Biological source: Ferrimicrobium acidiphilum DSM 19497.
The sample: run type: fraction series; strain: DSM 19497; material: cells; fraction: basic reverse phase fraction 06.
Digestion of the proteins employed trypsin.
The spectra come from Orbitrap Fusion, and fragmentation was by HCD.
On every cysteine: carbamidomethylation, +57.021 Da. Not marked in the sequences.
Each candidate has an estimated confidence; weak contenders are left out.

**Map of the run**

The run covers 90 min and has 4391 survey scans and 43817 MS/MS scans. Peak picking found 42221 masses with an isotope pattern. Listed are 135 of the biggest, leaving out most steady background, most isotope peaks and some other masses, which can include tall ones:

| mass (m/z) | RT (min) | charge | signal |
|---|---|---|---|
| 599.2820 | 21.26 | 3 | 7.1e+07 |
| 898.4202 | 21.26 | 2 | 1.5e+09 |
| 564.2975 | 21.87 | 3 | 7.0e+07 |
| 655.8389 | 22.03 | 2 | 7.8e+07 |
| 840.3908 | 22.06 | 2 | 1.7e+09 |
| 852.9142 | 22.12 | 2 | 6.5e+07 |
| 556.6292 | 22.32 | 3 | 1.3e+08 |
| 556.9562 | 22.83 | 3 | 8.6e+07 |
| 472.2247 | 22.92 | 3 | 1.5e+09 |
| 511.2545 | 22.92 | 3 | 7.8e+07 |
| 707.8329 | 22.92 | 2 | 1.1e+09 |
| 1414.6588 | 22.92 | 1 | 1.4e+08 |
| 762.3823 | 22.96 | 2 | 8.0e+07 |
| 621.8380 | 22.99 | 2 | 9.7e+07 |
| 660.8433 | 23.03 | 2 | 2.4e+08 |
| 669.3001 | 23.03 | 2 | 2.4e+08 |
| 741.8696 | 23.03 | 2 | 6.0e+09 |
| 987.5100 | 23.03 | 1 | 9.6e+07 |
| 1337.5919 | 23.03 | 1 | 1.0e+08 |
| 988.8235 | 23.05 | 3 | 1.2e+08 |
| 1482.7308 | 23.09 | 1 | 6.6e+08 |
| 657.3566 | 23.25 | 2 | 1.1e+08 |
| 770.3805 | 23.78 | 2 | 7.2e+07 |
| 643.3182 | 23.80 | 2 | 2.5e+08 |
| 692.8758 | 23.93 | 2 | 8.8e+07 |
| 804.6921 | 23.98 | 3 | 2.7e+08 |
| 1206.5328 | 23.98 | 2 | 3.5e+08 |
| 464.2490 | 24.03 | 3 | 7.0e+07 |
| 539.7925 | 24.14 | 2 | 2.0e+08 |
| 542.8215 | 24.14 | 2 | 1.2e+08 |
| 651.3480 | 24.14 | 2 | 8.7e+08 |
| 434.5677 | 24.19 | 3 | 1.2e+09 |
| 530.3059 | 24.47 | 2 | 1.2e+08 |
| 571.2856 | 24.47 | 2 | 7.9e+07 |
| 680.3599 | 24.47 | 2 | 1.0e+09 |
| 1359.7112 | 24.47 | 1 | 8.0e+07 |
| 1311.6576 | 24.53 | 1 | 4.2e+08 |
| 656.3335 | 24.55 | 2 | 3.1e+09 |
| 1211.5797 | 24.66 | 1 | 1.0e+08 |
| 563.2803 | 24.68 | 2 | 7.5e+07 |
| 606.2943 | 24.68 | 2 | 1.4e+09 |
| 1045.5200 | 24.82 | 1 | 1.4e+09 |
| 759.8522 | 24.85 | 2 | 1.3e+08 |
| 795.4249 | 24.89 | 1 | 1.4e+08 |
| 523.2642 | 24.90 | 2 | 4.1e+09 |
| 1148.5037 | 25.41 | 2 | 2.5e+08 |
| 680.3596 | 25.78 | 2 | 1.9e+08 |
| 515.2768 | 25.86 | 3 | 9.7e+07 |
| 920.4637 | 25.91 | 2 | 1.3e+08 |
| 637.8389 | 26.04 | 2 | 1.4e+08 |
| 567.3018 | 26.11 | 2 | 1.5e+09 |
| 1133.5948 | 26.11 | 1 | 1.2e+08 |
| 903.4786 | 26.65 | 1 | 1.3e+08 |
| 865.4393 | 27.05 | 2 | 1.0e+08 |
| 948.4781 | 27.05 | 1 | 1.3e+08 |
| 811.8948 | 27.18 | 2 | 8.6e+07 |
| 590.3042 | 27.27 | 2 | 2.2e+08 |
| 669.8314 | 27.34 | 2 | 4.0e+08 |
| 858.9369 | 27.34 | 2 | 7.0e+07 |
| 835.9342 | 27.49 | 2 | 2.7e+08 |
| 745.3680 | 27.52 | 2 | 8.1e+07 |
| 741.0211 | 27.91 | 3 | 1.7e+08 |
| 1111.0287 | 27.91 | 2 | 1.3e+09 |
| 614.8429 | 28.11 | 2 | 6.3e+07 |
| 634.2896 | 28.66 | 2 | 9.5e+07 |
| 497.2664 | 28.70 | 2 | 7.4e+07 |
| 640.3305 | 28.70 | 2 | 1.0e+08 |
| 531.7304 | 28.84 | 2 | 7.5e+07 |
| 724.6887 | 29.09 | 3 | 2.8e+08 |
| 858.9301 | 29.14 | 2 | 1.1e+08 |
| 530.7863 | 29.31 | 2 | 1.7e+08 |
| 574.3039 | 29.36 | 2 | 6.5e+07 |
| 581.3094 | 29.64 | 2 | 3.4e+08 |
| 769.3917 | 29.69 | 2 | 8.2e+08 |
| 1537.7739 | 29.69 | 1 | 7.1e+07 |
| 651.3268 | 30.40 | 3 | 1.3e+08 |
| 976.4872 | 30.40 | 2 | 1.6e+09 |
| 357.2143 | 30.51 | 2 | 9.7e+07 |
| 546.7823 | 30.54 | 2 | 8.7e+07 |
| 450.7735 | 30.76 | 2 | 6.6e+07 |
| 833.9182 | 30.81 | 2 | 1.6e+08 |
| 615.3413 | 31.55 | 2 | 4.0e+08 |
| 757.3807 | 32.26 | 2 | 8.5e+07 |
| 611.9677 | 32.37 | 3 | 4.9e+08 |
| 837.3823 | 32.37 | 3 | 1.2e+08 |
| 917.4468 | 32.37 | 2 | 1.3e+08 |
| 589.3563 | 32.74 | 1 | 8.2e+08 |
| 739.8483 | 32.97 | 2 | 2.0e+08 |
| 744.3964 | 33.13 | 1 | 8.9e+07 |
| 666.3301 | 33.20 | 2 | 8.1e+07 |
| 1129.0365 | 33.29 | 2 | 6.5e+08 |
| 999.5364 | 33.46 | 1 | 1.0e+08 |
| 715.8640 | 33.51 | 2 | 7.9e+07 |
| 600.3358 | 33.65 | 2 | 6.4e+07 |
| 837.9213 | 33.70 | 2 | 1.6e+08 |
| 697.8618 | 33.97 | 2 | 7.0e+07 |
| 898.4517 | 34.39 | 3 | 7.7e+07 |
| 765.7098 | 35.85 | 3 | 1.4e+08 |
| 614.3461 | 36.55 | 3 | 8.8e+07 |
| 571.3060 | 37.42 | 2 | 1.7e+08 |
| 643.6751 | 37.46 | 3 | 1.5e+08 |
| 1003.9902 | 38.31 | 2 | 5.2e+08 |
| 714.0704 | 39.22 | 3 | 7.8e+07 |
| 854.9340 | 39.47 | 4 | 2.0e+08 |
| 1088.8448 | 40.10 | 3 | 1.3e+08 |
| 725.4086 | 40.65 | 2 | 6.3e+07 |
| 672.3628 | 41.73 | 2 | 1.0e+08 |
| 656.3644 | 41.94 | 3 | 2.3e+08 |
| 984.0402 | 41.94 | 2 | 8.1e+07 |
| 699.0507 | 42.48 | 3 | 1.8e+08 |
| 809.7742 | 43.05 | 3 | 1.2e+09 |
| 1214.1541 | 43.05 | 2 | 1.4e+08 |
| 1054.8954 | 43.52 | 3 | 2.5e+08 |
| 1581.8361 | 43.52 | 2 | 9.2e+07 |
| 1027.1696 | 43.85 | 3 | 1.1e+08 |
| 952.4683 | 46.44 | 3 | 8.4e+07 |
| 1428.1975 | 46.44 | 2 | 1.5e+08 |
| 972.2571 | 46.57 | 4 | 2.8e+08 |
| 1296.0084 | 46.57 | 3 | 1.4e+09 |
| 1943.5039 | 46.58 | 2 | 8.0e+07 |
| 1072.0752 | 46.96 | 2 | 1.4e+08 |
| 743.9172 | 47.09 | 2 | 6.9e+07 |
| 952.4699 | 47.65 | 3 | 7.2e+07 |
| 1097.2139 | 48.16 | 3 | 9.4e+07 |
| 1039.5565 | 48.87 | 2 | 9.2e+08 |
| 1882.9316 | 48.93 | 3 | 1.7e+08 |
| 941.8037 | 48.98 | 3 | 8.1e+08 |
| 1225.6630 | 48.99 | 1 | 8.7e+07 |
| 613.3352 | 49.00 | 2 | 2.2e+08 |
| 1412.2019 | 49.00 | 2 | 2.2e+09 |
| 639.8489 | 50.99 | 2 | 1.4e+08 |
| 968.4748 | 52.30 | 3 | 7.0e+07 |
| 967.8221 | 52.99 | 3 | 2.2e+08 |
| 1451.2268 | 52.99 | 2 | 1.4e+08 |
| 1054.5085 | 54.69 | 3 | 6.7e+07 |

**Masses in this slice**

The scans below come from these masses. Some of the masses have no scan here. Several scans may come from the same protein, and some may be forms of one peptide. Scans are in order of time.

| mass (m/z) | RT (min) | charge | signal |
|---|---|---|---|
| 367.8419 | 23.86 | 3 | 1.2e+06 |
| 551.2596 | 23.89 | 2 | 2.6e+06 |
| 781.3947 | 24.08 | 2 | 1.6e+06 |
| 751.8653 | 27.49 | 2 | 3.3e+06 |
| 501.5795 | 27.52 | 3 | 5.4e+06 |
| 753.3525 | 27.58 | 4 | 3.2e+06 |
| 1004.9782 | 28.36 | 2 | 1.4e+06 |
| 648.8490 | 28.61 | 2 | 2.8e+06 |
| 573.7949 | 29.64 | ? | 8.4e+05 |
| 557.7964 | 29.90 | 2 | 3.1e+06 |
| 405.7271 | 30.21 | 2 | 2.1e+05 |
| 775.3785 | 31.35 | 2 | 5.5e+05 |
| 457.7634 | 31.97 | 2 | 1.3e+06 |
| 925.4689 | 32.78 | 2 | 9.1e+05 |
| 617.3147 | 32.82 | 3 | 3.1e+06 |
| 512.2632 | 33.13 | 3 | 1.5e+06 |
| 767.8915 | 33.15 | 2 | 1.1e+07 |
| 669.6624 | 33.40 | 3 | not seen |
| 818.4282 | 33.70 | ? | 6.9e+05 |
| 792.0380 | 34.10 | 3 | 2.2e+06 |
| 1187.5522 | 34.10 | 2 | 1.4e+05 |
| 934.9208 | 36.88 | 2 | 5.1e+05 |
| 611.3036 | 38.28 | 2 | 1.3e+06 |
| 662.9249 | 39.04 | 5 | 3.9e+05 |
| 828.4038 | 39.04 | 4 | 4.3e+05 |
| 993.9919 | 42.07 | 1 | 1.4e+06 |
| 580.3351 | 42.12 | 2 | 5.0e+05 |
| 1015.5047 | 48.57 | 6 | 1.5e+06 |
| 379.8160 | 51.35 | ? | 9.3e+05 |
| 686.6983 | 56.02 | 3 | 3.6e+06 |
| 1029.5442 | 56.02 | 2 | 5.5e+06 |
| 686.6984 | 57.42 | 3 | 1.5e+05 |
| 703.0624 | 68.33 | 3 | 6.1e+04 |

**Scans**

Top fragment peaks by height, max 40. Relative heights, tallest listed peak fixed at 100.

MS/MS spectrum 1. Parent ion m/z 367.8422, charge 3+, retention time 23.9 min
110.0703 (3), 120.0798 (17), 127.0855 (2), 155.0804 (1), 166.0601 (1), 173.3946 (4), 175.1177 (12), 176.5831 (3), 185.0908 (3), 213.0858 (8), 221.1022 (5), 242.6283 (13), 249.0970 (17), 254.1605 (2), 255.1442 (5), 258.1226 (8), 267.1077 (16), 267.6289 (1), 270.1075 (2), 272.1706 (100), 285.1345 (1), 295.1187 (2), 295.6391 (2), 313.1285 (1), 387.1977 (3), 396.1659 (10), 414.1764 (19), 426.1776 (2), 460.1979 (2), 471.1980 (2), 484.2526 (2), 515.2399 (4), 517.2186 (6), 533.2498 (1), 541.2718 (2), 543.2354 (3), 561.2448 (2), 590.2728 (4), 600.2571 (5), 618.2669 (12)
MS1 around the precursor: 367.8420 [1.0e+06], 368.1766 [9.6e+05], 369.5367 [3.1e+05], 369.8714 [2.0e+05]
Proposed peptide: EHFFGPDPR
Reliability: very high
Could also be: n/a
Marked peaks:
m/z 110.0703: imm H
m/z 120.0798: imm F
m/z 127.0855: GP-CO internal
m/z 155.0804: GP internal
m/z 175.1177: y1
m/z 185.0908: PD-CO internal
m/z 213.0858: PD internal
m/z 242.6283: y4^2
m/z 249.0970: b2-H2O
m/z 254.1605: y2-H2O
m/z 255.1442: y2-NH3
m/z 267.1077: b2
m/z 270.1075: GPD internal
m/z 272.1706: y2
m/z 285.1345: HF internal
m/z 387.1977: y3
m/z 396.1659: b3-H2O
m/z 414.1764: b3
m/z 484.2526: y4
m/z 533.2498: a4
m/z 541.2718: y5
m/z 543.2354: b4-H2O
m/z 561.2448: b4
m/z 590.2728: a5
m/z 600.2571: b5-H2O
m/z 618.2669: b5

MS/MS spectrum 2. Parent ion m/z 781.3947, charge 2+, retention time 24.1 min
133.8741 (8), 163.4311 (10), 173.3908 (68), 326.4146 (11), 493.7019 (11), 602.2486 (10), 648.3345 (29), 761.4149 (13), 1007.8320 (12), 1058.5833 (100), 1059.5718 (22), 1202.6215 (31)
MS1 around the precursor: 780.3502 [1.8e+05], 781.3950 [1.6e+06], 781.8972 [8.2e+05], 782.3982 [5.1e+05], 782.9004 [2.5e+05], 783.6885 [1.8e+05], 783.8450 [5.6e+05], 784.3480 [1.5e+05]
Proposed peptide: GQSSGSPSLISSTTPR
Reliability: high
Could also be: n/a
Marked peaks:
m/z 648.3345: y6
m/z 761.4149: y7
m/z 1058.5833: y10
m/z 1202.6215: y12

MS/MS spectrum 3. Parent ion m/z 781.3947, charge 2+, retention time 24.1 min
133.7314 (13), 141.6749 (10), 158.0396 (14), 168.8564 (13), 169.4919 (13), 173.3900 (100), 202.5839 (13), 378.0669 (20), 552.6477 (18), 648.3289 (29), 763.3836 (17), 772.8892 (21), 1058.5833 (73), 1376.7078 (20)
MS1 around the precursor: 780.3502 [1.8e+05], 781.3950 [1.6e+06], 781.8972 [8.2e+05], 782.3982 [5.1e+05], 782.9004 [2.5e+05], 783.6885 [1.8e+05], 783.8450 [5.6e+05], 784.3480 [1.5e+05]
Proposed peptide: GQSSGSPSLISSTTPR
Reliability: low
Could also be: n/a
Marked peaks:
m/z 648.3289: y6
m/z 772.8892: p-NH3^2
m/z 1058.5833: y10
m/z 1376.7078: y14

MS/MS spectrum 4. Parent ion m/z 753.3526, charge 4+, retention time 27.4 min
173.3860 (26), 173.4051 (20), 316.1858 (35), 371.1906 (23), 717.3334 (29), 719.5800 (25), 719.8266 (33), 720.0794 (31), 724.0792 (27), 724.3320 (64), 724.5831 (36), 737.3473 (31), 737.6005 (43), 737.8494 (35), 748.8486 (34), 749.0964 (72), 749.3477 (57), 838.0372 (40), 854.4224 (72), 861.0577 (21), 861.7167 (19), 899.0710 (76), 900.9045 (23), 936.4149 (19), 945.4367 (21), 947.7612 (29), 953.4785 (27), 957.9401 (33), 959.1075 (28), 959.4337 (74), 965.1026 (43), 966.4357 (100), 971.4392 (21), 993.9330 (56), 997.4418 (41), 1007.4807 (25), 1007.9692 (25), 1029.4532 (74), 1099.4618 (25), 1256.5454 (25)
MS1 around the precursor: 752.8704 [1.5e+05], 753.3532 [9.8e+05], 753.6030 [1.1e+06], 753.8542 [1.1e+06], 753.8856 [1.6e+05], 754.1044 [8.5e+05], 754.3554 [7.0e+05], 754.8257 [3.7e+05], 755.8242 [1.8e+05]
Proposed peptide: LGEAKPEEVADAM(ox)THYGVVYEHHDPTV
Reliability: high
Could also be: n/a
Marked peaks:
m/z 316.1858: y3
m/z 371.1906: b4
m/z 737.3473: p-CH4SO^4
m/z 737.6005: p-CH4SO^4 isotope
m/z 737.8494: p-CH4SO^4 2nd isotope
m/z 748.8486: p-H2O^4
m/z 749.0964: p-NH3^4
m/z 749.3477: p-NH3^4 isotope
m/z 838.0372: y22^3
m/z 854.4224: b8
m/z 899.0710: b24^3
m/z 900.9045: y15^2
m/z 936.4149: y16^2
m/z 957.9401: b18^2
m/z 965.1026: b26^3
m/z 966.4357: y26^3
m/z 993.9330: y17^2
m/z 997.4418: y8
m/z 1007.4807: b19^2
m/z 1029.4532: y18^2
m/z 1256.5454: y22^2

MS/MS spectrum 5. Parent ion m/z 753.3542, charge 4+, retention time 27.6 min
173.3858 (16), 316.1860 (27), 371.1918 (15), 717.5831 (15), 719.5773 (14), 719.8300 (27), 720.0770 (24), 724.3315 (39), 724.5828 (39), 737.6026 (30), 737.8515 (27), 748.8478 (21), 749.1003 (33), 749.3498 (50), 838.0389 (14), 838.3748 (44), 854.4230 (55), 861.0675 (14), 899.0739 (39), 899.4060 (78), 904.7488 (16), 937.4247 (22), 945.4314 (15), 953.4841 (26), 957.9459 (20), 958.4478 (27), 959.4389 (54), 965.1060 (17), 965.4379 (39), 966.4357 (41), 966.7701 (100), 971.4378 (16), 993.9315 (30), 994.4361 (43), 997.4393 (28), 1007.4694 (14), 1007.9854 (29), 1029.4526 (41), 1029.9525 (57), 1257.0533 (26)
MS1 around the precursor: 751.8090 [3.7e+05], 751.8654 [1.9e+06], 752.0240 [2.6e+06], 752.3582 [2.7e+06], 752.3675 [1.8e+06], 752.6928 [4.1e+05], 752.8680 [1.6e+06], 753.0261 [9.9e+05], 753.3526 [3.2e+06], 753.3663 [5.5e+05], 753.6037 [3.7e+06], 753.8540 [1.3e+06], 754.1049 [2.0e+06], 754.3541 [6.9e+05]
The same precursor as scan 4 and at about the same time. Shared peaks include that scan's b24^3, b26^3, y3, y8, y17^2, y18^2, y22^3 and y26^3.
Proposed peptide: LGEAKPEEVADAM(ox)THYGVVYEHHDPTV
Reliability: high
Could also be: n/a
Marked peaks:
m/z 316.1860: y3
m/z 371.1918: b4
m/z 748.8478: p-H2O^4
m/z 749.1003: p-NH3^4
m/z 749.3498: p-NH3^4 isotope
m/z 838.0389: y22^3
m/z 854.4230: b8
m/z 899.0739: b24^3
m/z 899.4060: b17-H2O^2
m/z 953.4841: b9
m/z 957.9459: b18^2
m/z 958.4478: b18^2 isotope
m/z 965.1060: b26^3
m/z 965.4379: b26^3 isotope
m/z 966.4357: y26^3
m/z 966.7701: y26^3 isotope
m/z 993.9315: y17^2
m/z 994.4361: y17^2 isotope
m/z 997.4393: y8
m/z 1029.4526: y18^2
m/z 1029.9525: y18^2 isotope

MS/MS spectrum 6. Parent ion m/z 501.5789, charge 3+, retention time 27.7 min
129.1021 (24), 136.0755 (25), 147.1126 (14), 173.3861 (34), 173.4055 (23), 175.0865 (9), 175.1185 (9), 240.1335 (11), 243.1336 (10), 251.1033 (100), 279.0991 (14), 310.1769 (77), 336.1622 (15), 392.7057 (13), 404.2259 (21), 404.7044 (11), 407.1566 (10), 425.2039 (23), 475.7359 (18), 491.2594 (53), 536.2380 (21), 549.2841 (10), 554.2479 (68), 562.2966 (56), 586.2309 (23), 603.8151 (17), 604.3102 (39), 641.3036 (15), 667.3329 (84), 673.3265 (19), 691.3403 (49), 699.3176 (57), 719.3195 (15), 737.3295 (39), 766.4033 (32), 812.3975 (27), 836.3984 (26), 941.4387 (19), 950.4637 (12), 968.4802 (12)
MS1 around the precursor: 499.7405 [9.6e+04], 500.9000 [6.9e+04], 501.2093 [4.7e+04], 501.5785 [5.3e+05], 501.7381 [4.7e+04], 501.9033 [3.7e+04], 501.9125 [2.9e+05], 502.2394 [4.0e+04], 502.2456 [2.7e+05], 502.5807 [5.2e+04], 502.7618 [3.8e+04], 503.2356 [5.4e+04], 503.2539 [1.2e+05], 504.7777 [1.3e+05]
Proposed peptide: GFDHEILEASTQR
Reliability: very high
Could also be: n/a
Marked peaks:
m/z 175.1185: y1
m/z 404.2259: y3
m/z 491.2594: y4
m/z 562.2966: y5
m/z 586.2309: b5
m/z 641.3036: y11-NH3^2
m/z 673.3265: y6-H2O
m/z 691.3403: y6
m/z 699.3176: b6
m/z 812.3975: b7
m/z 941.4387: b8

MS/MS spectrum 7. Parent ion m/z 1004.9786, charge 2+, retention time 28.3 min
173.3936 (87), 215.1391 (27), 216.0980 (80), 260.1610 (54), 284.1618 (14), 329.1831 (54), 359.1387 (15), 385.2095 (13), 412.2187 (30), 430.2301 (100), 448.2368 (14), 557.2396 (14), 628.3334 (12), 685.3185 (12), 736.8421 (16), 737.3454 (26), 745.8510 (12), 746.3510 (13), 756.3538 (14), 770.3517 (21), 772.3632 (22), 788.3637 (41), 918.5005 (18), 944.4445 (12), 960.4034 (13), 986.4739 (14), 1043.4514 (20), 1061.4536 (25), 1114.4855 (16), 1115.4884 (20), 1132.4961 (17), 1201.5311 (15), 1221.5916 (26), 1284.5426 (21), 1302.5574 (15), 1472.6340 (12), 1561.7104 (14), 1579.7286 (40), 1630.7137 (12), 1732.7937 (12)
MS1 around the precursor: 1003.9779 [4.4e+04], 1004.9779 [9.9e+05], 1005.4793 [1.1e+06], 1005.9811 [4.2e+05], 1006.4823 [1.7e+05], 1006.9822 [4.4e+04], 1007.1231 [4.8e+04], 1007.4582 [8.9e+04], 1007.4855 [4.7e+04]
Proposed peptide: SQLTPTCPTSTTNTASTLQ
Reliability: high
Could also be: n/a
Marked peaks:
m/z 215.1391: LT internal
m/z 216.0980: b2
m/z 260.1610: y2
m/z 329.1831: b3
m/z 359.1387: PTC internal
m/z 412.2187: b4-H2O
m/z 430.2301: b4
m/z 448.2368: y4
m/z 557.2396: PTCPT internal
m/z 628.3334: b6
m/z 770.3517: b7-H2O
m/z 788.3637: b7
m/z 986.4739: b9
m/z 1221.5916: y12
m/z 1561.7104: b15
m/z 1579.7286: y15
m/z 1630.7137: b16-H2O
m/z 1732.7937: b17-NH3

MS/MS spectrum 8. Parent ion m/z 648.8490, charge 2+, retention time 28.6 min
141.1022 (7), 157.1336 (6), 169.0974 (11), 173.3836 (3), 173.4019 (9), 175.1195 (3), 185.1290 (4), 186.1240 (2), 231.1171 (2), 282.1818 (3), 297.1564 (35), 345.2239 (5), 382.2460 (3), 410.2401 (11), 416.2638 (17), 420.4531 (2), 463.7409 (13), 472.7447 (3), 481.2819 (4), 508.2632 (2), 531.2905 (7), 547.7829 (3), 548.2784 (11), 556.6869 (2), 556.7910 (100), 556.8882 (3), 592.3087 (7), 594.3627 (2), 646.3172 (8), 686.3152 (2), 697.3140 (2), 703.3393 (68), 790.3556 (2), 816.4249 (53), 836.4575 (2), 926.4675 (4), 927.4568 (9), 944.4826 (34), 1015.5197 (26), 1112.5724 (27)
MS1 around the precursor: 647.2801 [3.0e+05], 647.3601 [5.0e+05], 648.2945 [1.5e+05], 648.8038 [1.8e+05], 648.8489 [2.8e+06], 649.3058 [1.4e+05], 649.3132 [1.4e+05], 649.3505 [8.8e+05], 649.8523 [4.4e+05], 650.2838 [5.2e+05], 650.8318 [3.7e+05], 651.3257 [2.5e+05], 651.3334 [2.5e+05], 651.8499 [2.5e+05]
Proposed peptide: LAPAQLGDDAGLR
Reliability: very high
Could also be: n/a
Marked peaks:
m/z 141.1022: AP-CO internal
m/z 157.1336: a2
m/z 169.0974: AP internal
m/z 175.1195: y1
m/z 185.1290: b2
m/z 282.1818: b3
m/z 297.1564: PAQ internal
m/z 345.2239: y3
m/z 410.2401: PAQL internal
m/z 416.2638: y4
m/z 463.7409: y9-H2O^2
m/z 472.7447: y9^2
m/z 481.2819: b5
m/z 508.2632: y10^2
m/z 531.2905: y5
m/z 547.7829: y11-H2O^2
m/z 548.2784: y11-NH3^2
m/z 556.7910: y11^2
m/z 592.3087: y12^2
m/z 594.3627: b6
m/z 646.3172: y6
m/z 686.3152: y7-NH3
m/z 703.3393: y7
m/z 816.4249: y8
m/z 926.4675: y9-H2O
m/z 927.4568: y9-NH3
m/z 944.4826: y9
m/z 1015.5197: y10
m/z 1112.5724: y11

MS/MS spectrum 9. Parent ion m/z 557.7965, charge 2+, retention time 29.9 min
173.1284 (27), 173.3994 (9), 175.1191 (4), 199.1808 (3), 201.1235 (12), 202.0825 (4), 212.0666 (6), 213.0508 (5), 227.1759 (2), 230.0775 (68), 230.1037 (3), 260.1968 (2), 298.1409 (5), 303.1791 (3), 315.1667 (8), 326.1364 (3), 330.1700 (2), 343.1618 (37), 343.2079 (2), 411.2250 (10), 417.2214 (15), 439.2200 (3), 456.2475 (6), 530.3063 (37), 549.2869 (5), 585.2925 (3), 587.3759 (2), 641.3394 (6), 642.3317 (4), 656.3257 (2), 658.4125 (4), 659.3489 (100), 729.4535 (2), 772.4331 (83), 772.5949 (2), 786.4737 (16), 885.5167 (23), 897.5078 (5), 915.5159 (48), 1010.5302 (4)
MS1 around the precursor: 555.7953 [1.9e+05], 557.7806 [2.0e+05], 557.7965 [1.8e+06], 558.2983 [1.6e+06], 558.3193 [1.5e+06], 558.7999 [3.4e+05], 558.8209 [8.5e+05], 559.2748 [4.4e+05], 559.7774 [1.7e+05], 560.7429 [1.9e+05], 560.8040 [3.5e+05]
Proposed peptide: DNLLELNQR
Reliability: very high
Could also be: n/a
Marked peaks:
m/z 175.1191: y1
m/z 199.1808: LL-CO internal
m/z 202.0825: a2
m/z 212.0666: b2-H2O
m/z 213.0508: b2-NH3
m/z 227.1759: LL internal
m/z 230.0775: b2
m/z 303.1791: y2
m/z 315.1667: a3
m/z 326.1364: b3-NH3
m/z 343.1618: b3
m/z 417.2214: y3
m/z 439.2200: b4-NH3
m/z 456.2475: b4
m/z 530.3063: y4
m/z 549.2869: p-NH3^2
m/z 585.2925: b5
m/z 641.3394: y5-H2O
m/z 659.3489: y5
m/z 772.4331: y6
m/z 885.5167: y7
Apparently also in the isolation window: TVEGAADLVIK [z=2] - b2 201.1235, y2 260.1968, y5 587.3759, y6 658.4125, y7 729.4535, y8 786.4737, y9 915.5159

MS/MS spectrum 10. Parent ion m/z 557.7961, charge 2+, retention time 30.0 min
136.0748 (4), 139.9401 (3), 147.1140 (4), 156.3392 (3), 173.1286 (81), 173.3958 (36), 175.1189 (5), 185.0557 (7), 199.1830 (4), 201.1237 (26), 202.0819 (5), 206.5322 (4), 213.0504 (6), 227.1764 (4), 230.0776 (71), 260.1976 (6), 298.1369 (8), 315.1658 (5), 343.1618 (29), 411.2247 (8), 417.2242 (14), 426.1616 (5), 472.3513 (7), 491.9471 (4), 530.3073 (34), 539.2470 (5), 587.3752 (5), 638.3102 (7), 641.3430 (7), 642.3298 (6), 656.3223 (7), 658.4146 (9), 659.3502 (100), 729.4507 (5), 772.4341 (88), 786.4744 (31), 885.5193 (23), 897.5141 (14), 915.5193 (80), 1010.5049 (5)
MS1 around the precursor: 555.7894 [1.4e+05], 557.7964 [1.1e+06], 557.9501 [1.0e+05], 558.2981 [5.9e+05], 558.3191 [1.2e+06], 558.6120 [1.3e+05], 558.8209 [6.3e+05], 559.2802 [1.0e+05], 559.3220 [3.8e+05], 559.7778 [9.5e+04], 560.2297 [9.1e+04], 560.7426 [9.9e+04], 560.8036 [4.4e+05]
Same precursor as scan 9 and at about the same time. Recurring here: scan 9's b2, b3, y1, y3, y4, y5, y6 and y7.
Proposed peptide: DNLLELNQR
Reliability: very high
Could also be: n/a
Marked peaks:
m/z 175.1189: y1
m/z 199.1830: LL-CO internal
m/z 202.0819: a2
m/z 213.0504: b2-NH3
m/z 227.1764: LL internal
m/z 230.0776: b2
m/z 315.1658: a3
m/z 343.1618: b3
m/z 417.2242: y3
m/z 530.3073: y4
m/z 641.3430: y5-H2O
m/z 642.3298: y5-NH3
m/z 659.3502: y5
m/z 772.4341: y6
m/z 885.5193: y7
Apparently also in the isolation window: TVEGAADLVIK [z=2] - y1 147.1140, b2 201.1237, y2 260.1976, y4 472.3513, y5 587.3752, y6 658.4146, y7 729.4507, y8 786.4744, y9 915.5193

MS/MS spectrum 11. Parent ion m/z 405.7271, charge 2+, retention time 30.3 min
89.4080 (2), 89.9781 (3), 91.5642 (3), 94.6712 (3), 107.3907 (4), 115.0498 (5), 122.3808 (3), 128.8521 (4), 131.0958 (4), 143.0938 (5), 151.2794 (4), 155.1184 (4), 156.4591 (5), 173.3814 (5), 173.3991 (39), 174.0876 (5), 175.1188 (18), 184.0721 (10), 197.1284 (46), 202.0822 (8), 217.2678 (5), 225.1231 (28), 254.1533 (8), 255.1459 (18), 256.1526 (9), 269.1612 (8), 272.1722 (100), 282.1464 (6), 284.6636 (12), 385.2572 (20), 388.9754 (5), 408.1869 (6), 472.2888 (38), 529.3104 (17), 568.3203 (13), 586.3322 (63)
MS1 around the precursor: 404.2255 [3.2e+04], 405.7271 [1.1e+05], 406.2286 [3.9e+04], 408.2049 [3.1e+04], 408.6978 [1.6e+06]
Proposed peptide: (pyro)-QLGGSLPR
Reliability: very high
Could also be: n/a
Marked peaks:
m/z 115.0498: GG internal
m/z 175.1188: y1
m/z 184.0721: GGS-H2O internal
m/z 197.1284: a2
m/z 202.0822: GGS internal
m/z 225.1231: b2
m/z 254.1533: a3
m/z 255.1459: y2-NH3
m/z 256.1526: y5-H2O^2
m/z 272.1722: y2
m/z 282.1464: b3
m/z 284.6636: y6-H2O^2
m/z 385.2572: y3
m/z 408.1869: b5-H2O
m/z 472.2888: y4
m/z 529.3104: y5
m/z 568.3203: y6-H2O
m/z 586.3322: y6

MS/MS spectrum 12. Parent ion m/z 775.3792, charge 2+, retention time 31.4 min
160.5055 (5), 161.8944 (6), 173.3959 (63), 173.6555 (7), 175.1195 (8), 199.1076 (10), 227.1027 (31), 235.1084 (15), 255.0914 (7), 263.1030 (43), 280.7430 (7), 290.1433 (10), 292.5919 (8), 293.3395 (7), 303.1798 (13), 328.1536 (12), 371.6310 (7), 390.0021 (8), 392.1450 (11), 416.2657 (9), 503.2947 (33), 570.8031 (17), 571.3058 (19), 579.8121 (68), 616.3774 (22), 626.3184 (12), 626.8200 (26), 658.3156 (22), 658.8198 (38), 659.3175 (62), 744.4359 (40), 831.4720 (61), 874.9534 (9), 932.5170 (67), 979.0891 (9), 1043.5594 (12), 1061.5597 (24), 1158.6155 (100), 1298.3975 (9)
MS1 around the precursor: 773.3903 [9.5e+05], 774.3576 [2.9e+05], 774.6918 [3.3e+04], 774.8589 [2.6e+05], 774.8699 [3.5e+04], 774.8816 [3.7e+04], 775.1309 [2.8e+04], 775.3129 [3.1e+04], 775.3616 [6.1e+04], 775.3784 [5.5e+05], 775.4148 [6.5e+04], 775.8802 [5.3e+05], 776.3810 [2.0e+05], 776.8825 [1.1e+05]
Proposed peptide: FDEPETSGALSLAGR
Reliability: very high
Could also be: n/a
Marked peaks:
m/z 175.1195: y1
m/z 199.1076: EP-CO internal
m/z 227.1027: EP internal
m/z 235.1084: a2
m/z 263.1030: b2
m/z 303.1798: y3
m/z 328.1536: PET internal
m/z 392.1450: b3
m/z 416.2657: y4
m/z 503.2947: y5
m/z 570.8031: y12-H2O^2
m/z 571.3058: y12-NH3^2
m/z 579.8121: y12^2
m/z 616.3774: y6
m/z 744.4359: y8
m/z 831.4720: y9
m/z 932.5170: y10
m/z 1043.5594: y11-H2O
m/z 1061.5597: y11
m/z 1158.6155: y12

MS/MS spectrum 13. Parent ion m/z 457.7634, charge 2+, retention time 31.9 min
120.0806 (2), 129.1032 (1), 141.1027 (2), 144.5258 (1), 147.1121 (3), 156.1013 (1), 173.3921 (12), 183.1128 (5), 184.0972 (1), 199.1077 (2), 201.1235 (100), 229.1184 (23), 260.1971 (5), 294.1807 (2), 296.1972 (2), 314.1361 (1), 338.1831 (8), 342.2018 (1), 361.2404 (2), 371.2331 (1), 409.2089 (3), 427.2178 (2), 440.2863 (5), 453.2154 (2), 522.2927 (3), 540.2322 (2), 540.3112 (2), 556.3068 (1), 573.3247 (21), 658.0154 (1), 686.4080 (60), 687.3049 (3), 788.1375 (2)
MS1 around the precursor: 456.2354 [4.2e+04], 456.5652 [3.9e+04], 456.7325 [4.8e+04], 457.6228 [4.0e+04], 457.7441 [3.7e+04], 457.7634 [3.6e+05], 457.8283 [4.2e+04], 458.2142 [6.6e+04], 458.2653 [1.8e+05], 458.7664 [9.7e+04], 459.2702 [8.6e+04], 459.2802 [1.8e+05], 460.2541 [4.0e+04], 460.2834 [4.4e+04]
Proposed peptide: DLLDPTLK
Reliability: very high
Could also be: n/a
Marked peaks:
m/z 129.1032: y1-H2O
m/z 147.1121: y1
m/z 199.1077: PT internal
m/z 201.1235: a2
m/z 229.1184: b2
m/z 260.1971: y2
m/z 314.1361: DPT internal
m/z 342.2018: b3
m/z 361.2404: y3
m/z 427.2178: LDPT internal
m/z 440.2863: y4-H2O
m/z 573.3247: y5
m/z 686.4080: y6

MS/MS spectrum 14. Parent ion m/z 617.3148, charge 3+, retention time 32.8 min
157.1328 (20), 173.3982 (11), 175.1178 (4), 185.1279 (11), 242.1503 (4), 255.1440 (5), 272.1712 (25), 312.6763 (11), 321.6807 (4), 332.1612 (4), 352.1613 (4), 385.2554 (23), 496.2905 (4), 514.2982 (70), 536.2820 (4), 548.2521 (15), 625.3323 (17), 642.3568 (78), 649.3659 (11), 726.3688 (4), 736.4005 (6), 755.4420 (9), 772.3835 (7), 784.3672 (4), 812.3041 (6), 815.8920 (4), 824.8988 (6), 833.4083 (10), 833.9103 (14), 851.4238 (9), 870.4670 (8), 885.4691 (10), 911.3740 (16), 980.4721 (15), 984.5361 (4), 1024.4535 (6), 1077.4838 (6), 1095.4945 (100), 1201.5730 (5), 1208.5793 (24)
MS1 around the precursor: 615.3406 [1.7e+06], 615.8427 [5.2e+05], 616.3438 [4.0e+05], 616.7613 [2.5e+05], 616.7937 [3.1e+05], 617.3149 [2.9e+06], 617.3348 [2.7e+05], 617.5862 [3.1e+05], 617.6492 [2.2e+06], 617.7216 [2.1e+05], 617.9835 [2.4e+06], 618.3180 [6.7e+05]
Proposed peptide: ALVDHLSDEDLQQ(deam)LPR
Reliability: very high
Could also be: n/a
Marked peaks:
m/z 157.1328: a2
m/z 175.1178: y1
m/z 185.1279: b2
m/z 242.1503: LQ internal
m/z 255.1440: y2-NH3
m/z 272.1712: y2
m/z 321.6807: y5^2
m/z 352.1613: VDH internal
m/z 385.2554: y3
m/z 496.2905: y4-H2O
m/z 514.2982: y4
m/z 536.2820: b5
m/z 548.2521: b10^2
m/z 625.3323: y5-NH3
m/z 642.3568: y5
m/z 649.3659: b6
m/z 736.4005: b7
m/z 755.4420: y6
m/z 824.8988: y14-NH3^2
m/z 833.4083: y14^2
m/z 833.9103: y14^2 isotope
m/z 851.4238: b8
m/z 870.4670: y7
m/z 980.4721: b9
m/z 1077.4838: b10-H2O
m/z 1095.4945: b10
m/z 1201.5730: y10
m/z 1208.5793: b11

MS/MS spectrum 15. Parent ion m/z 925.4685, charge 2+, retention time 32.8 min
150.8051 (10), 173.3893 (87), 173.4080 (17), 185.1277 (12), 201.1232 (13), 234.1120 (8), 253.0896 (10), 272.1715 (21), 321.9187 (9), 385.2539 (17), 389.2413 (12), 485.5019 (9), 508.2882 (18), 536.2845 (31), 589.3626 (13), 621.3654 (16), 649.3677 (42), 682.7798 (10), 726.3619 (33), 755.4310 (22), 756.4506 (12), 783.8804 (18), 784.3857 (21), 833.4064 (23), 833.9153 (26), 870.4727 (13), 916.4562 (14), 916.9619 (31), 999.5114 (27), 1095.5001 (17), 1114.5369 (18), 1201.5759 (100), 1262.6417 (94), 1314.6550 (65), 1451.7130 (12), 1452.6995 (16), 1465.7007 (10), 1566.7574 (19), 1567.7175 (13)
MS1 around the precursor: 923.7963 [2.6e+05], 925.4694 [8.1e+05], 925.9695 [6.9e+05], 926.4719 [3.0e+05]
The same neutral mass as scan 14, at another charge and at about the same time. Shared peaks include scan 14's b6, b10, y2, y3, y6, y7, y10 and y14^2.
Proposed peptide: ALVDHLSDEDLQQ(deam)LPR
Reliability: moderate
Could also be: ALVDHLSDEDLQ(deam)QLPR - very low
The site of the modification is ambiguous.
Marked peaks for the leading candidate:
m/z 185.1277: b2
m/z 201.1232: LS internal
m/z 272.1715: y2
m/z 385.2539: y3
m/z 508.2882: a5
m/z 536.2845: b5
m/z 649.3677: b6
m/z 726.3619: y12^2
m/z 755.4310: y6
m/z 783.8804: y13^2
m/z 784.3857: y13^2 isotope
m/z 833.4064: y14^2
m/z 833.9153: y14^2 isotope
m/z 870.4727: y7
m/z 916.4562: p-H2O^2
m/z 916.9619: p-NH3^2
m/z 999.5114: y8
m/z 1095.5001: b10
m/z 1114.5369: y9
m/z 1201.5759: y10
m/z 1314.6550: y11
m/z 1451.7130: y12
m/z 1465.7007: b13
m/z 1566.7574: y13

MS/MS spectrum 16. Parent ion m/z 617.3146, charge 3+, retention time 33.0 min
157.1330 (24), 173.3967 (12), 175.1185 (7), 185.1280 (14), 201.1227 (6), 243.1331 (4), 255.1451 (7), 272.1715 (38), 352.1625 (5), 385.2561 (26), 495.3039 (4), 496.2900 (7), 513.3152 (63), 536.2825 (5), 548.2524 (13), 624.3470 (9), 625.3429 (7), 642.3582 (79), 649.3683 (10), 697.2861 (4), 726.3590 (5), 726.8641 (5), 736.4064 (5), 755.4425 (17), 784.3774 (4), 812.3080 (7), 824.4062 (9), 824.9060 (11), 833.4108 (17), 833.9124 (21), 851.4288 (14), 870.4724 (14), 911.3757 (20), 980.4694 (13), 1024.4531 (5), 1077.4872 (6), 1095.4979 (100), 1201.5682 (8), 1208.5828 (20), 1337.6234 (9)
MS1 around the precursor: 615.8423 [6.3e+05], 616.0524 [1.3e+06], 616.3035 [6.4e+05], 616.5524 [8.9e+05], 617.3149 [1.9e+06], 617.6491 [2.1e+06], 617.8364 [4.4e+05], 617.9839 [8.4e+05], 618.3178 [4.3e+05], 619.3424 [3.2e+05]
The same precursor as scan 14 and at about the same time. A modification may sit on another residue here, which would move the fragments between the two sites. Recurring here: scan 14's y1, y2, y3, y5, y6, y7, y10 and y14^2.
Proposed peptide: ALVDHLSDEDLQ(deam)QLPR
Reliability: very high
Could also be: n/a
Marked peaks:
m/z 157.1330: a2
m/z 175.1185: y1
m/z 185.1280: b2
m/z 201.1227: LS internal
m/z 243.1331: LQ(deam) internal
m/z 255.1451: y2-NH3
m/z 272.1715: y2
m/z 352.1625: VDH internal
m/z 385.2561: y3
m/z 495.3039: y4-H2O
m/z 496.2900: y4-NH3
m/z 513.3152: y4
m/z 536.2825: b5
m/z 548.2524: b10^2
m/z 642.3582: y5
m/z 649.3683: b6
m/z 726.3590: y12^2
m/z 726.8641: y12^2 isotope
m/z 736.4064: b7
m/z 755.4425: y6
m/z 824.4062: y14-H2O^2
m/z 824.9060: y14-H2O^2 isotope
m/z 833.4108: y14^2
m/z 833.9124: y14^2 isotope
m/z 851.4288: b8
m/z 870.4724: y7
m/z 980.4694: b9
m/z 1077.4872: b10-H2O
m/z 1095.4979: b10
m/z 1201.5682: y10
m/z 1208.5828: b11
m/z 1337.6234: b12

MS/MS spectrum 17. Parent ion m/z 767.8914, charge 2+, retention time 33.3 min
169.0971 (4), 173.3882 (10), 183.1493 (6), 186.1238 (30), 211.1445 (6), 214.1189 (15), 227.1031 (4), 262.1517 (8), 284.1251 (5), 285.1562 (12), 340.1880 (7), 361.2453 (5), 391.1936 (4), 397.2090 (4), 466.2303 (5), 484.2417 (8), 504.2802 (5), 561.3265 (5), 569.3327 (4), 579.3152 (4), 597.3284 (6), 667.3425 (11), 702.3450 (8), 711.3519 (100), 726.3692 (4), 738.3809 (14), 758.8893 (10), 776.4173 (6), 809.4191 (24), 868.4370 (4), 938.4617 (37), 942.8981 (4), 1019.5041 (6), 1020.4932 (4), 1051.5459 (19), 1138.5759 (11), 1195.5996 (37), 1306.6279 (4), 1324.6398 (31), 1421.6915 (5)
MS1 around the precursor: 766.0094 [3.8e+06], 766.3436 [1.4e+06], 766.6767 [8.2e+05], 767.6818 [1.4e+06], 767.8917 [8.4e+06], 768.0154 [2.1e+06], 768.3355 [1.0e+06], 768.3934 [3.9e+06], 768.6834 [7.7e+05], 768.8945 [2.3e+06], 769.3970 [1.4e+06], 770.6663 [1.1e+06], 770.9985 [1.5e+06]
Proposed peptide: LPEGSIEAAYLESR
Reliability: very high
Could also be: n/a
Marked peaks:
m/z 183.1493: a2
m/z 211.1445: b2
m/z 227.1031: PE internal
m/z 262.1517: y2
m/z 284.1251: PEG internal
m/z 340.1880: b3
m/z 391.1936: y3
m/z 397.2090: b4
m/z 466.2303: b5-H2O
m/z 484.2417: b5
m/z 504.2802: y4
m/z 569.3327: a6
m/z 579.3152: b6-H2O
m/z 597.3284: b6
m/z 667.3425: y5
m/z 702.3450: y13-H2O^2
m/z 711.3519: y13^2
m/z 726.3692: b7
m/z 738.3809: y6
m/z 758.8893: p-H2O^2
m/z 809.4191: y7
m/z 868.4370: b9
m/z 938.4617: y8
m/z 1051.5459: y9
m/z 1138.5759: y10
m/z 1195.5996: y11
m/z 1306.6279: y12-H2O
m/z 1324.6398: y12
m/z 1421.6915: y13

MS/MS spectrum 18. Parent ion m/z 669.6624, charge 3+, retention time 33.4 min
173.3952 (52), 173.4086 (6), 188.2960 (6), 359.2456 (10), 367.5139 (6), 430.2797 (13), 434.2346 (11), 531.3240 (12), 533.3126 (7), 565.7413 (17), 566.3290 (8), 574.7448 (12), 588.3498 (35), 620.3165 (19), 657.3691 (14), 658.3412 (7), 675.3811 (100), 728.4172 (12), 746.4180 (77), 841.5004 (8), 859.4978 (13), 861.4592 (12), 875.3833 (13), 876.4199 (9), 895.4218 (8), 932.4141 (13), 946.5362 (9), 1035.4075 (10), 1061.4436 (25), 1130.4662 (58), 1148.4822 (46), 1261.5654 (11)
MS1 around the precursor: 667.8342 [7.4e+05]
Proposed peptide: LGLEAM(ox)DEGESLASGTALAR
Reliability: very high
Could also be: n/a
Marked peaks:
m/z 359.2456: y3
m/z 430.2797: y4
m/z 531.3240: y5
m/z 588.3498: y6
m/z 657.3691: y7-H2O
m/z 675.3811: y7
m/z 728.4172: y8-H2O
m/z 746.4180: y8
m/z 841.5004: y9-H2O
m/z 859.4978: y9
m/z 875.3833: b8
m/z 932.4141: b9
m/z 946.5362: y10
m/z 1061.4436: b10
m/z 1130.4662: b11-H2O
m/z 1148.4822: b11
m/z 1261.5654: b12

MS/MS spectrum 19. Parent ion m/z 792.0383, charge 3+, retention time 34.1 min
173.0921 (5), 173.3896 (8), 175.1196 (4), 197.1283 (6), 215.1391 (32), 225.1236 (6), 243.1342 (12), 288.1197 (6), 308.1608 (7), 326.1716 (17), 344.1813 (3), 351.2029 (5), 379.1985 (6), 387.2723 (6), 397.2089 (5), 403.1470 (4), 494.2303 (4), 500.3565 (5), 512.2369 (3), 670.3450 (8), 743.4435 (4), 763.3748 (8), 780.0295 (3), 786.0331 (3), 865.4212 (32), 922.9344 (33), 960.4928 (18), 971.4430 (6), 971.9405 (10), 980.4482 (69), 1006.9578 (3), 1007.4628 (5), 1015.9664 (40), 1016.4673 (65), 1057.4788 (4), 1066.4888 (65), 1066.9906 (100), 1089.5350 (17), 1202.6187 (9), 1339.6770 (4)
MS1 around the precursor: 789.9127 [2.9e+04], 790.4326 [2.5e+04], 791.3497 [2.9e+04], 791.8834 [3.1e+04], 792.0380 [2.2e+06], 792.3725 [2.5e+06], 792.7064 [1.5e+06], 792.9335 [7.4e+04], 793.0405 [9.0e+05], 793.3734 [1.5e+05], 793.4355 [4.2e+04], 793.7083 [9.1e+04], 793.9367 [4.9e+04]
Proposed peptide: ELTADDFGGEHLEGCNEILVR
Reliability: very high
Could also be: n/a
Marked peaks:
m/z 173.0921: TA internal
m/z 175.1196: y1
m/z 215.1391: a2
m/z 225.1236: b2-H2O
m/z 243.1342: b2
m/z 288.1197: TAD internal
m/z 326.1716: b3-H2O
m/z 344.1813: b3
m/z 387.2723: y3
m/z 397.2089: b4-H2O
m/z 403.1470: TADD internal
m/z 500.3565: y4
m/z 512.2369: b5-H2O
m/z 670.3450: y11^2
m/z 743.4435: y6
m/z 763.3748: y13^2
m/z 786.0331: p-H2O^3
m/z 865.4212: y15^2
m/z 922.9344: y16^2
m/z 960.4928: y8
m/z 971.4430: y17-H2O^2
m/z 971.9405: y17-NH3^2
m/z 980.4482: y17^2
m/z 1006.9578: y18-H2O^2
m/z 1007.4628: y18-NH3^2
m/z 1015.9664: y18^2
m/z 1016.4673: y18^2 isotope
m/z 1057.4788: y19-H2O^2
m/z 1066.4888: y19^2
m/z 1066.9906: y19^2 isotope
m/z 1089.5350: y9
m/z 1202.6187: y10
m/z 1339.6770: y11

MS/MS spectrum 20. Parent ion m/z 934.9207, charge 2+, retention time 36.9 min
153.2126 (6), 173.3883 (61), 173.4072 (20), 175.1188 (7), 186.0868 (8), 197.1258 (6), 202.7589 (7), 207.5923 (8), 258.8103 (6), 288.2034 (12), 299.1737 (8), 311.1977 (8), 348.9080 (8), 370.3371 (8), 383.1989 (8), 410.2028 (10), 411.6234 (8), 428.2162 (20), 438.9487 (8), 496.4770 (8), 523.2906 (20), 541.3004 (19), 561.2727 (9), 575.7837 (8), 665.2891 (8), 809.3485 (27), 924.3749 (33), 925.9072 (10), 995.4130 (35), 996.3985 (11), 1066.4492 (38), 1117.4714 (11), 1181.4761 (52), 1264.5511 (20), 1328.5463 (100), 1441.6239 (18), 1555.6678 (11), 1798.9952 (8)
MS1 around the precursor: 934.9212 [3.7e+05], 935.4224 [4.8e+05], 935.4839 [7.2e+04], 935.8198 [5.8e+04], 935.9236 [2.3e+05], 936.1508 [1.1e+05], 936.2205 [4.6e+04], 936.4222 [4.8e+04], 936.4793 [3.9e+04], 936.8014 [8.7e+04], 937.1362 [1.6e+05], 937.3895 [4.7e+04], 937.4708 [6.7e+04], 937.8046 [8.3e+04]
Proposed peptide: ELANIFDAADGSDM(ox)DIR
Reliability: very high
Could also be: n/a
Marked peaks:
m/z 175.1188: y1
m/z 186.0868: AN internal
m/z 288.2034: y2
m/z 299.1737: LAN internal
m/z 410.2028: b4-H2O
m/z 428.2162: b4
m/z 523.2906: b5-H2O
m/z 541.3004: b5
m/z 665.2891: y5
m/z 809.3485: y7
m/z 924.3749: y8
m/z 995.4130: y9
m/z 1066.4492: y10
m/z 1117.4714: y11-CH4SO
m/z 1181.4761: y11
m/z 1264.5511: y12-CH4SO
m/z 1328.5463: y12
m/z 1441.6239: y13
m/z 1555.6678: y14

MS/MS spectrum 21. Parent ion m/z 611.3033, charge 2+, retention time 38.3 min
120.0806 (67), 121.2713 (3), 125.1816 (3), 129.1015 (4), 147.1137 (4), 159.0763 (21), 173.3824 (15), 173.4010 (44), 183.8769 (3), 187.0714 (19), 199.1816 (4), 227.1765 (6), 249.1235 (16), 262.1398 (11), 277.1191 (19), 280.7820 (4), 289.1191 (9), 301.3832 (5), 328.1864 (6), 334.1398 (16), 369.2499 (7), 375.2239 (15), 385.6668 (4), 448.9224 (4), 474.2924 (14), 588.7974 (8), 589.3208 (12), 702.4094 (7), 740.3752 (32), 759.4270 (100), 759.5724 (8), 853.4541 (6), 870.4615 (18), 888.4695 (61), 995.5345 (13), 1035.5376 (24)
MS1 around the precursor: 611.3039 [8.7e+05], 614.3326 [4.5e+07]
Proposed peptide: DAFEGLDVLDK
Reliability: very high
Could also be: n/a
Marked peaks:
m/z 120.0806: imm F
m/z 129.1015: y1-H2O
m/z 147.1137: y1
m/z 159.0763: a2
m/z 187.0714: b2
m/z 249.1235: FE-CO internal
m/z 262.1398: y2
m/z 277.1191: FE internal
m/z 328.1864: LDV internal
m/z 334.1398: b3
m/z 375.2239: y3
m/z 474.2924: y4
m/z 589.3208: y5
m/z 702.4094: y6
m/z 759.4270: y7
m/z 870.4615: y8-H2O
m/z 888.4695: y8
m/z 1035.5376: y9

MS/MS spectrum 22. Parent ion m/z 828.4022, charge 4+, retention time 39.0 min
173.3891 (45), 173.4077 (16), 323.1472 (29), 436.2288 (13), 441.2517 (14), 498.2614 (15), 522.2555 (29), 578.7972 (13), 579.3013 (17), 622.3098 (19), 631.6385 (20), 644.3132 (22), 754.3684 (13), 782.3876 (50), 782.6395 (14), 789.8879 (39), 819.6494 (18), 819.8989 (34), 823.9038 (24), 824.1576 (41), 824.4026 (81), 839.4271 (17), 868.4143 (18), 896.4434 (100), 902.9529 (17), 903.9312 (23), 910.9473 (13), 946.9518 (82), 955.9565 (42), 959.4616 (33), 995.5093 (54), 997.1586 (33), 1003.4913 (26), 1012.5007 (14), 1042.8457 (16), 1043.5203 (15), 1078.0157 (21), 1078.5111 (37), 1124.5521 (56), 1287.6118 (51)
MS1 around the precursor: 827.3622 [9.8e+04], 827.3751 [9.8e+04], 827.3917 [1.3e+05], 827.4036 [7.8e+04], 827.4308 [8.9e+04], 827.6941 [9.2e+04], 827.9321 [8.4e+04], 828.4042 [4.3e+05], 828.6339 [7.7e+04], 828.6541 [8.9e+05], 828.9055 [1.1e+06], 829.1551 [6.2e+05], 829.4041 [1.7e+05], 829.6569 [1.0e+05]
Proposed peptide: ANHLADGIGGHLSTYASSASLYEVGFNHFFK
Reliability: high
Could also be: n/a
Marked peaks:
m/z 323.1472: b3
m/z 436.2288: b4
m/z 441.2517: y3
m/z 498.2614: y8^2
m/z 522.2555: b11^2
m/z 578.7972: b12^2
m/z 579.3013: b12^2 isotope
m/z 622.3098: b13^2
m/z 644.3132: y10^2
m/z 754.3684: b15^2
m/z 789.8879: b16^2
m/z 823.9038: p-H2O^4
m/z 824.1576: p-NH3^4
m/z 824.4026: b17-H2O^2
m/z 839.4271: y6
m/z 868.4143: b18-NH3^2
m/z 896.4434: y7
m/z 903.9312: b19-NH3^2
m/z 946.9518: b20-H2O^2
m/z 955.9565: b20^2
m/z 995.5093: y8
m/z 1003.4913: b21-H2O^2
m/z 1012.5007: b21^2
m/z 1043.5203: b11
m/z 1078.0157: y19^2
m/z 1078.5111: y19^2 isotope
m/z 1124.5521: y9
m/z 1287.6118: y10

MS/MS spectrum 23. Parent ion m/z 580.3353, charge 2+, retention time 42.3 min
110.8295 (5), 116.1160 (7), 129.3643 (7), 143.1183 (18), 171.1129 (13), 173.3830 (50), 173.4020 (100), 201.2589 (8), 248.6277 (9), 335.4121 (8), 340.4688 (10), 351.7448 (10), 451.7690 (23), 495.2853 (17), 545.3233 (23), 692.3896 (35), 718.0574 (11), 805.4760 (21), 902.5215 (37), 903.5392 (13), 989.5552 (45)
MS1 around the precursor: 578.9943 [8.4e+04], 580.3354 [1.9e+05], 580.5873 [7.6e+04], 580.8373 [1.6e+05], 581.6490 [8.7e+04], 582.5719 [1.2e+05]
Proposed peptide: AVSPLFWIAR
Reliability: very high
Could also be: n/a
Marked peaks:
m/z 143.1183: a2
m/z 171.1129: b2
m/z 451.7690: y7^2
m/z 495.2853: y8^2
m/z 545.3233: y4
m/z 692.3896: y5
m/z 805.4760: y6
m/z 902.5215: y7
m/z 989.5552: y8

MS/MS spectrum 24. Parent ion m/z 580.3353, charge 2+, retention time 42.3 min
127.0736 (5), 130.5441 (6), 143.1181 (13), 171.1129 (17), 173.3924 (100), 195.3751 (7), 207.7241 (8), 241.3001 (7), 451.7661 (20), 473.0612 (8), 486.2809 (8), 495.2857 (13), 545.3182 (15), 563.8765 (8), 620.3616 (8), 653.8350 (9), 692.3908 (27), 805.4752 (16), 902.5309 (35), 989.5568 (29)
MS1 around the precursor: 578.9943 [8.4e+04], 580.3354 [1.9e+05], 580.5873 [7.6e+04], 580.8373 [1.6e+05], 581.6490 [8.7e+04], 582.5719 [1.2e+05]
Same precursor as scan 23 and at about the same time. The peaks in common include scan 23's b2, y4, y5, y6, y7, y7^2, y8 and y8^2.
Proposed peptide: AVSPLFWIAR
Reliability: very high
Could also be: n/a
Marked peaks:
m/z 143.1181: a2
m/z 171.1129: b2
m/z 451.7661: y7^2
m/z 486.2809: y8-H2O^2
m/z 495.2857: y8^2
m/z 545.3182: y4
m/z 692.3908: y5
m/z 805.4752: y6
m/z 902.5309: y7
m/z 989.5568: y8

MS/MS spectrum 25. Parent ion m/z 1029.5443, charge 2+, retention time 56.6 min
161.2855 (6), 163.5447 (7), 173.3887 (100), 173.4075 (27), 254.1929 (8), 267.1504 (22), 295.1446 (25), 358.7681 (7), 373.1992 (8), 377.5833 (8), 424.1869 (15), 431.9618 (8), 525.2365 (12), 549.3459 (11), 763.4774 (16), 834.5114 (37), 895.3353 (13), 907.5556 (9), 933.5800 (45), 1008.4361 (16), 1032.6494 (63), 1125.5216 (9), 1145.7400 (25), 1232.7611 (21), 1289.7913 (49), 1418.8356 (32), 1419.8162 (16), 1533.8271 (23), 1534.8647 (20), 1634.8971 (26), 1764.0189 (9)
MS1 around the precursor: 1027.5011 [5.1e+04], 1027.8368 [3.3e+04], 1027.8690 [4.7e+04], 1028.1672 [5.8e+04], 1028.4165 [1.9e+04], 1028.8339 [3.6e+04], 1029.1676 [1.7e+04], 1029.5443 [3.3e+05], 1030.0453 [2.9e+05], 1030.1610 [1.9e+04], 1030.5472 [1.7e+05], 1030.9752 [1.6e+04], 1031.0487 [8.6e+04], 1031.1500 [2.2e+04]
Proposed peptide: FFETDEGSIVVATLFALAK
Reliability: very high
Could also be: n/a
Marked peaks:
m/z 267.1504: a2
m/z 295.1446: b2
m/z 424.1869: b3
m/z 525.2365: b4
m/z 549.3459: y5
m/z 763.4774: y7
m/z 834.5114: y8
m/z 895.3353: b8-H2O
m/z 933.5800: y9
m/z 1008.4361: b9-H2O
m/z 1032.6494: y10
m/z 1125.5216: b10
m/z 1145.7400: y11
m/z 1232.7611: y12
m/z 1289.7913: y13
m/z 1418.8356: y14
m/z 1533.8271: y15
m/z 1634.8971: y16

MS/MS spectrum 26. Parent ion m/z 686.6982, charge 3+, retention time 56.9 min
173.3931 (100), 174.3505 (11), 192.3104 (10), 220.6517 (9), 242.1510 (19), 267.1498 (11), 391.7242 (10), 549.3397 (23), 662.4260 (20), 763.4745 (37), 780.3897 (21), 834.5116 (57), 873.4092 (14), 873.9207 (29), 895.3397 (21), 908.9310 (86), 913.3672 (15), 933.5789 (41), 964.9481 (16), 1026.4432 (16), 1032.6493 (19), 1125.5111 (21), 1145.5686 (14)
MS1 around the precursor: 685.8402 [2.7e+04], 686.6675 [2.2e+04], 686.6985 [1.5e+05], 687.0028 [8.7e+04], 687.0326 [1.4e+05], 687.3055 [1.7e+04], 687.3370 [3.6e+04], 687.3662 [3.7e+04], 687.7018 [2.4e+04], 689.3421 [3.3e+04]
The same neutral mass as scan 25, at another charge and at about the same time. Recurring here: that scan's b10, y5, y7, y8, y9 and y10.
Proposed peptide: FFETDEGSIVVATLFALAK
Reliability: high
Could also be: n/a
Marked peaks:
m/z 267.1498: a2
m/z 549.3397: y5
m/z 662.4260: y6
m/z 763.4745: y7
m/z 834.5116: y8
m/z 913.3672: b8
m/z 933.5789: y9
m/z 1026.4432: b9
m/z 1032.6493: y10
m/z 1125.5111: b10

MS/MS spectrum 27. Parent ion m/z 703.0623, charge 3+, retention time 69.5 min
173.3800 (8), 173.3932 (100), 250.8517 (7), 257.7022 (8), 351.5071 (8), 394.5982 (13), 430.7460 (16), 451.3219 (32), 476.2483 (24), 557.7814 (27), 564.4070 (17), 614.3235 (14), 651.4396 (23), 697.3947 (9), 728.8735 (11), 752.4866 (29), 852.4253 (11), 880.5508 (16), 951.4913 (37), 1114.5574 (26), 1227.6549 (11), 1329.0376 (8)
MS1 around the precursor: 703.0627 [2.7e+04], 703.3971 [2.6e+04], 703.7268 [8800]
Proposed peptide: unidentified

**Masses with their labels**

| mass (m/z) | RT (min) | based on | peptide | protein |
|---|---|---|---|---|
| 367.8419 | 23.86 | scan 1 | EHFFGPDPR | aceE |
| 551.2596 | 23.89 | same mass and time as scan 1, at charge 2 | EHFFGPDPR | aceE |
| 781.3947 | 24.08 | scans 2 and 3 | GQSSGSPSLISSTTPR | aceE |
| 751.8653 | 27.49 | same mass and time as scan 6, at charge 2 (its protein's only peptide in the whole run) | GFDHEILEASTQR | rpsJ (rests on one peptide) |
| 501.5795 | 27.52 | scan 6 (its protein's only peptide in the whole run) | GFDHEILEASTQR | rpsJ (rests on one peptide) |
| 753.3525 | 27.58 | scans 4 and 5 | LGEAKPEEVADAM(ox)THYGVVYEHHDPTV | aceE |
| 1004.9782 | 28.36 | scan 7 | SQLTPTCPTSTTNTASTLQ | secD |
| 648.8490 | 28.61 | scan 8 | LAPAQLGDDAGLR | glkA |
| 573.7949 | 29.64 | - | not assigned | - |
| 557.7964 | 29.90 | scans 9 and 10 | DNLLELNQR | metH |
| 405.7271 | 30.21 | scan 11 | (pyro)-QLGGSLPR | aceE |
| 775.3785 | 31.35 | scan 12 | FDEPETSGALSLAGR | aceE |
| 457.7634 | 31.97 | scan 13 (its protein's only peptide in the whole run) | DLLDPTLK | gsiD (rests on one peptide) |
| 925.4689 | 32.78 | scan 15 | ALVDHLSDEDLQQ(deam)LPR (site uncertain) | aceE |
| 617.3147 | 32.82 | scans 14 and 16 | ALVDHLSDEDLQ(deam)QLPR | aceE |
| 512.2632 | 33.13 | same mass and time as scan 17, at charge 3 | LPEGSIEAAYLESR | aceE |
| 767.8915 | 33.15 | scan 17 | LPEGSIEAAYLESR | aceE |
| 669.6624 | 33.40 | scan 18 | LGLEAM(ox)DEGESLASGTALAR | glkA |
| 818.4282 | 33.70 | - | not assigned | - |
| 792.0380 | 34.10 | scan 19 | ELTADDFGGEHLEGCNEILVR | metH |
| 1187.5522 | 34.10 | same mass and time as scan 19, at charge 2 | ELTADDFGGEHLEGCNEILVR | metH |
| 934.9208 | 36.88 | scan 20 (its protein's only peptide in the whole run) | ELANIFDAADGSDM(ox)DIR | Putative FAD-linked oxidoreductase (A0A0D8FSD0) (rests on one peptide) |
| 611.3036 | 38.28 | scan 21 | DAFEGLDVLDK | metH |
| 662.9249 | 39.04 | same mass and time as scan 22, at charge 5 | ANHLADGIGGHLSTYASSASLYEVGFNHFFK | aceE |
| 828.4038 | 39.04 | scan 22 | ANHLADGIGGHLSTYASSASLYEVGFNHFFK | aceE |
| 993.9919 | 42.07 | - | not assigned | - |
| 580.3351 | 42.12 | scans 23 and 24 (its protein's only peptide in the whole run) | AVSPLFWIAR | Holin-X, holin superfamily III (A0A0D8FTK7) (rests on one peptide) |
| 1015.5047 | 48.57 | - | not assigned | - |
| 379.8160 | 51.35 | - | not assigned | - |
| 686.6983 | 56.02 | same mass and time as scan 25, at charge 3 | FFETDEGSIVVATLFALAK | aceE |
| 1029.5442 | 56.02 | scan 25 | FFETDEGSIVVATLFALAK | aceE |
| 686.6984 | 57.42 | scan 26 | FFETDEGSIVVATLFALAK | aceE |
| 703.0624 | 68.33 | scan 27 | not assigned | - |

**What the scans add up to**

- Scans 1, 2, 4, 5, 11, 12, 14, 15, 16, 17, 22, 25 and 26: 9 peptides of Pyruvate dehydrogenase E1 component (aceE, A0A0D8FY29). These scans cover residues 150-180, 287-301, 389-397, 400-415, 499-512, 515-522, 782-797 and 918-963 of its 963 residues. Scan 3 may belong here too.
- Scans 8 and 18: 2 peptides of Glucokinase (glkA, A0A0D8FYT2). These scans cover residues 159-178 and 264-276 of its 292 residues.
- Scans 9, 10, 19 and 21: 3 peptides of Methionine synthase (metH, A0A0D8FYZ1). These scans cover residues 27-47, 789-797 and 833-843 of its 1153 residues.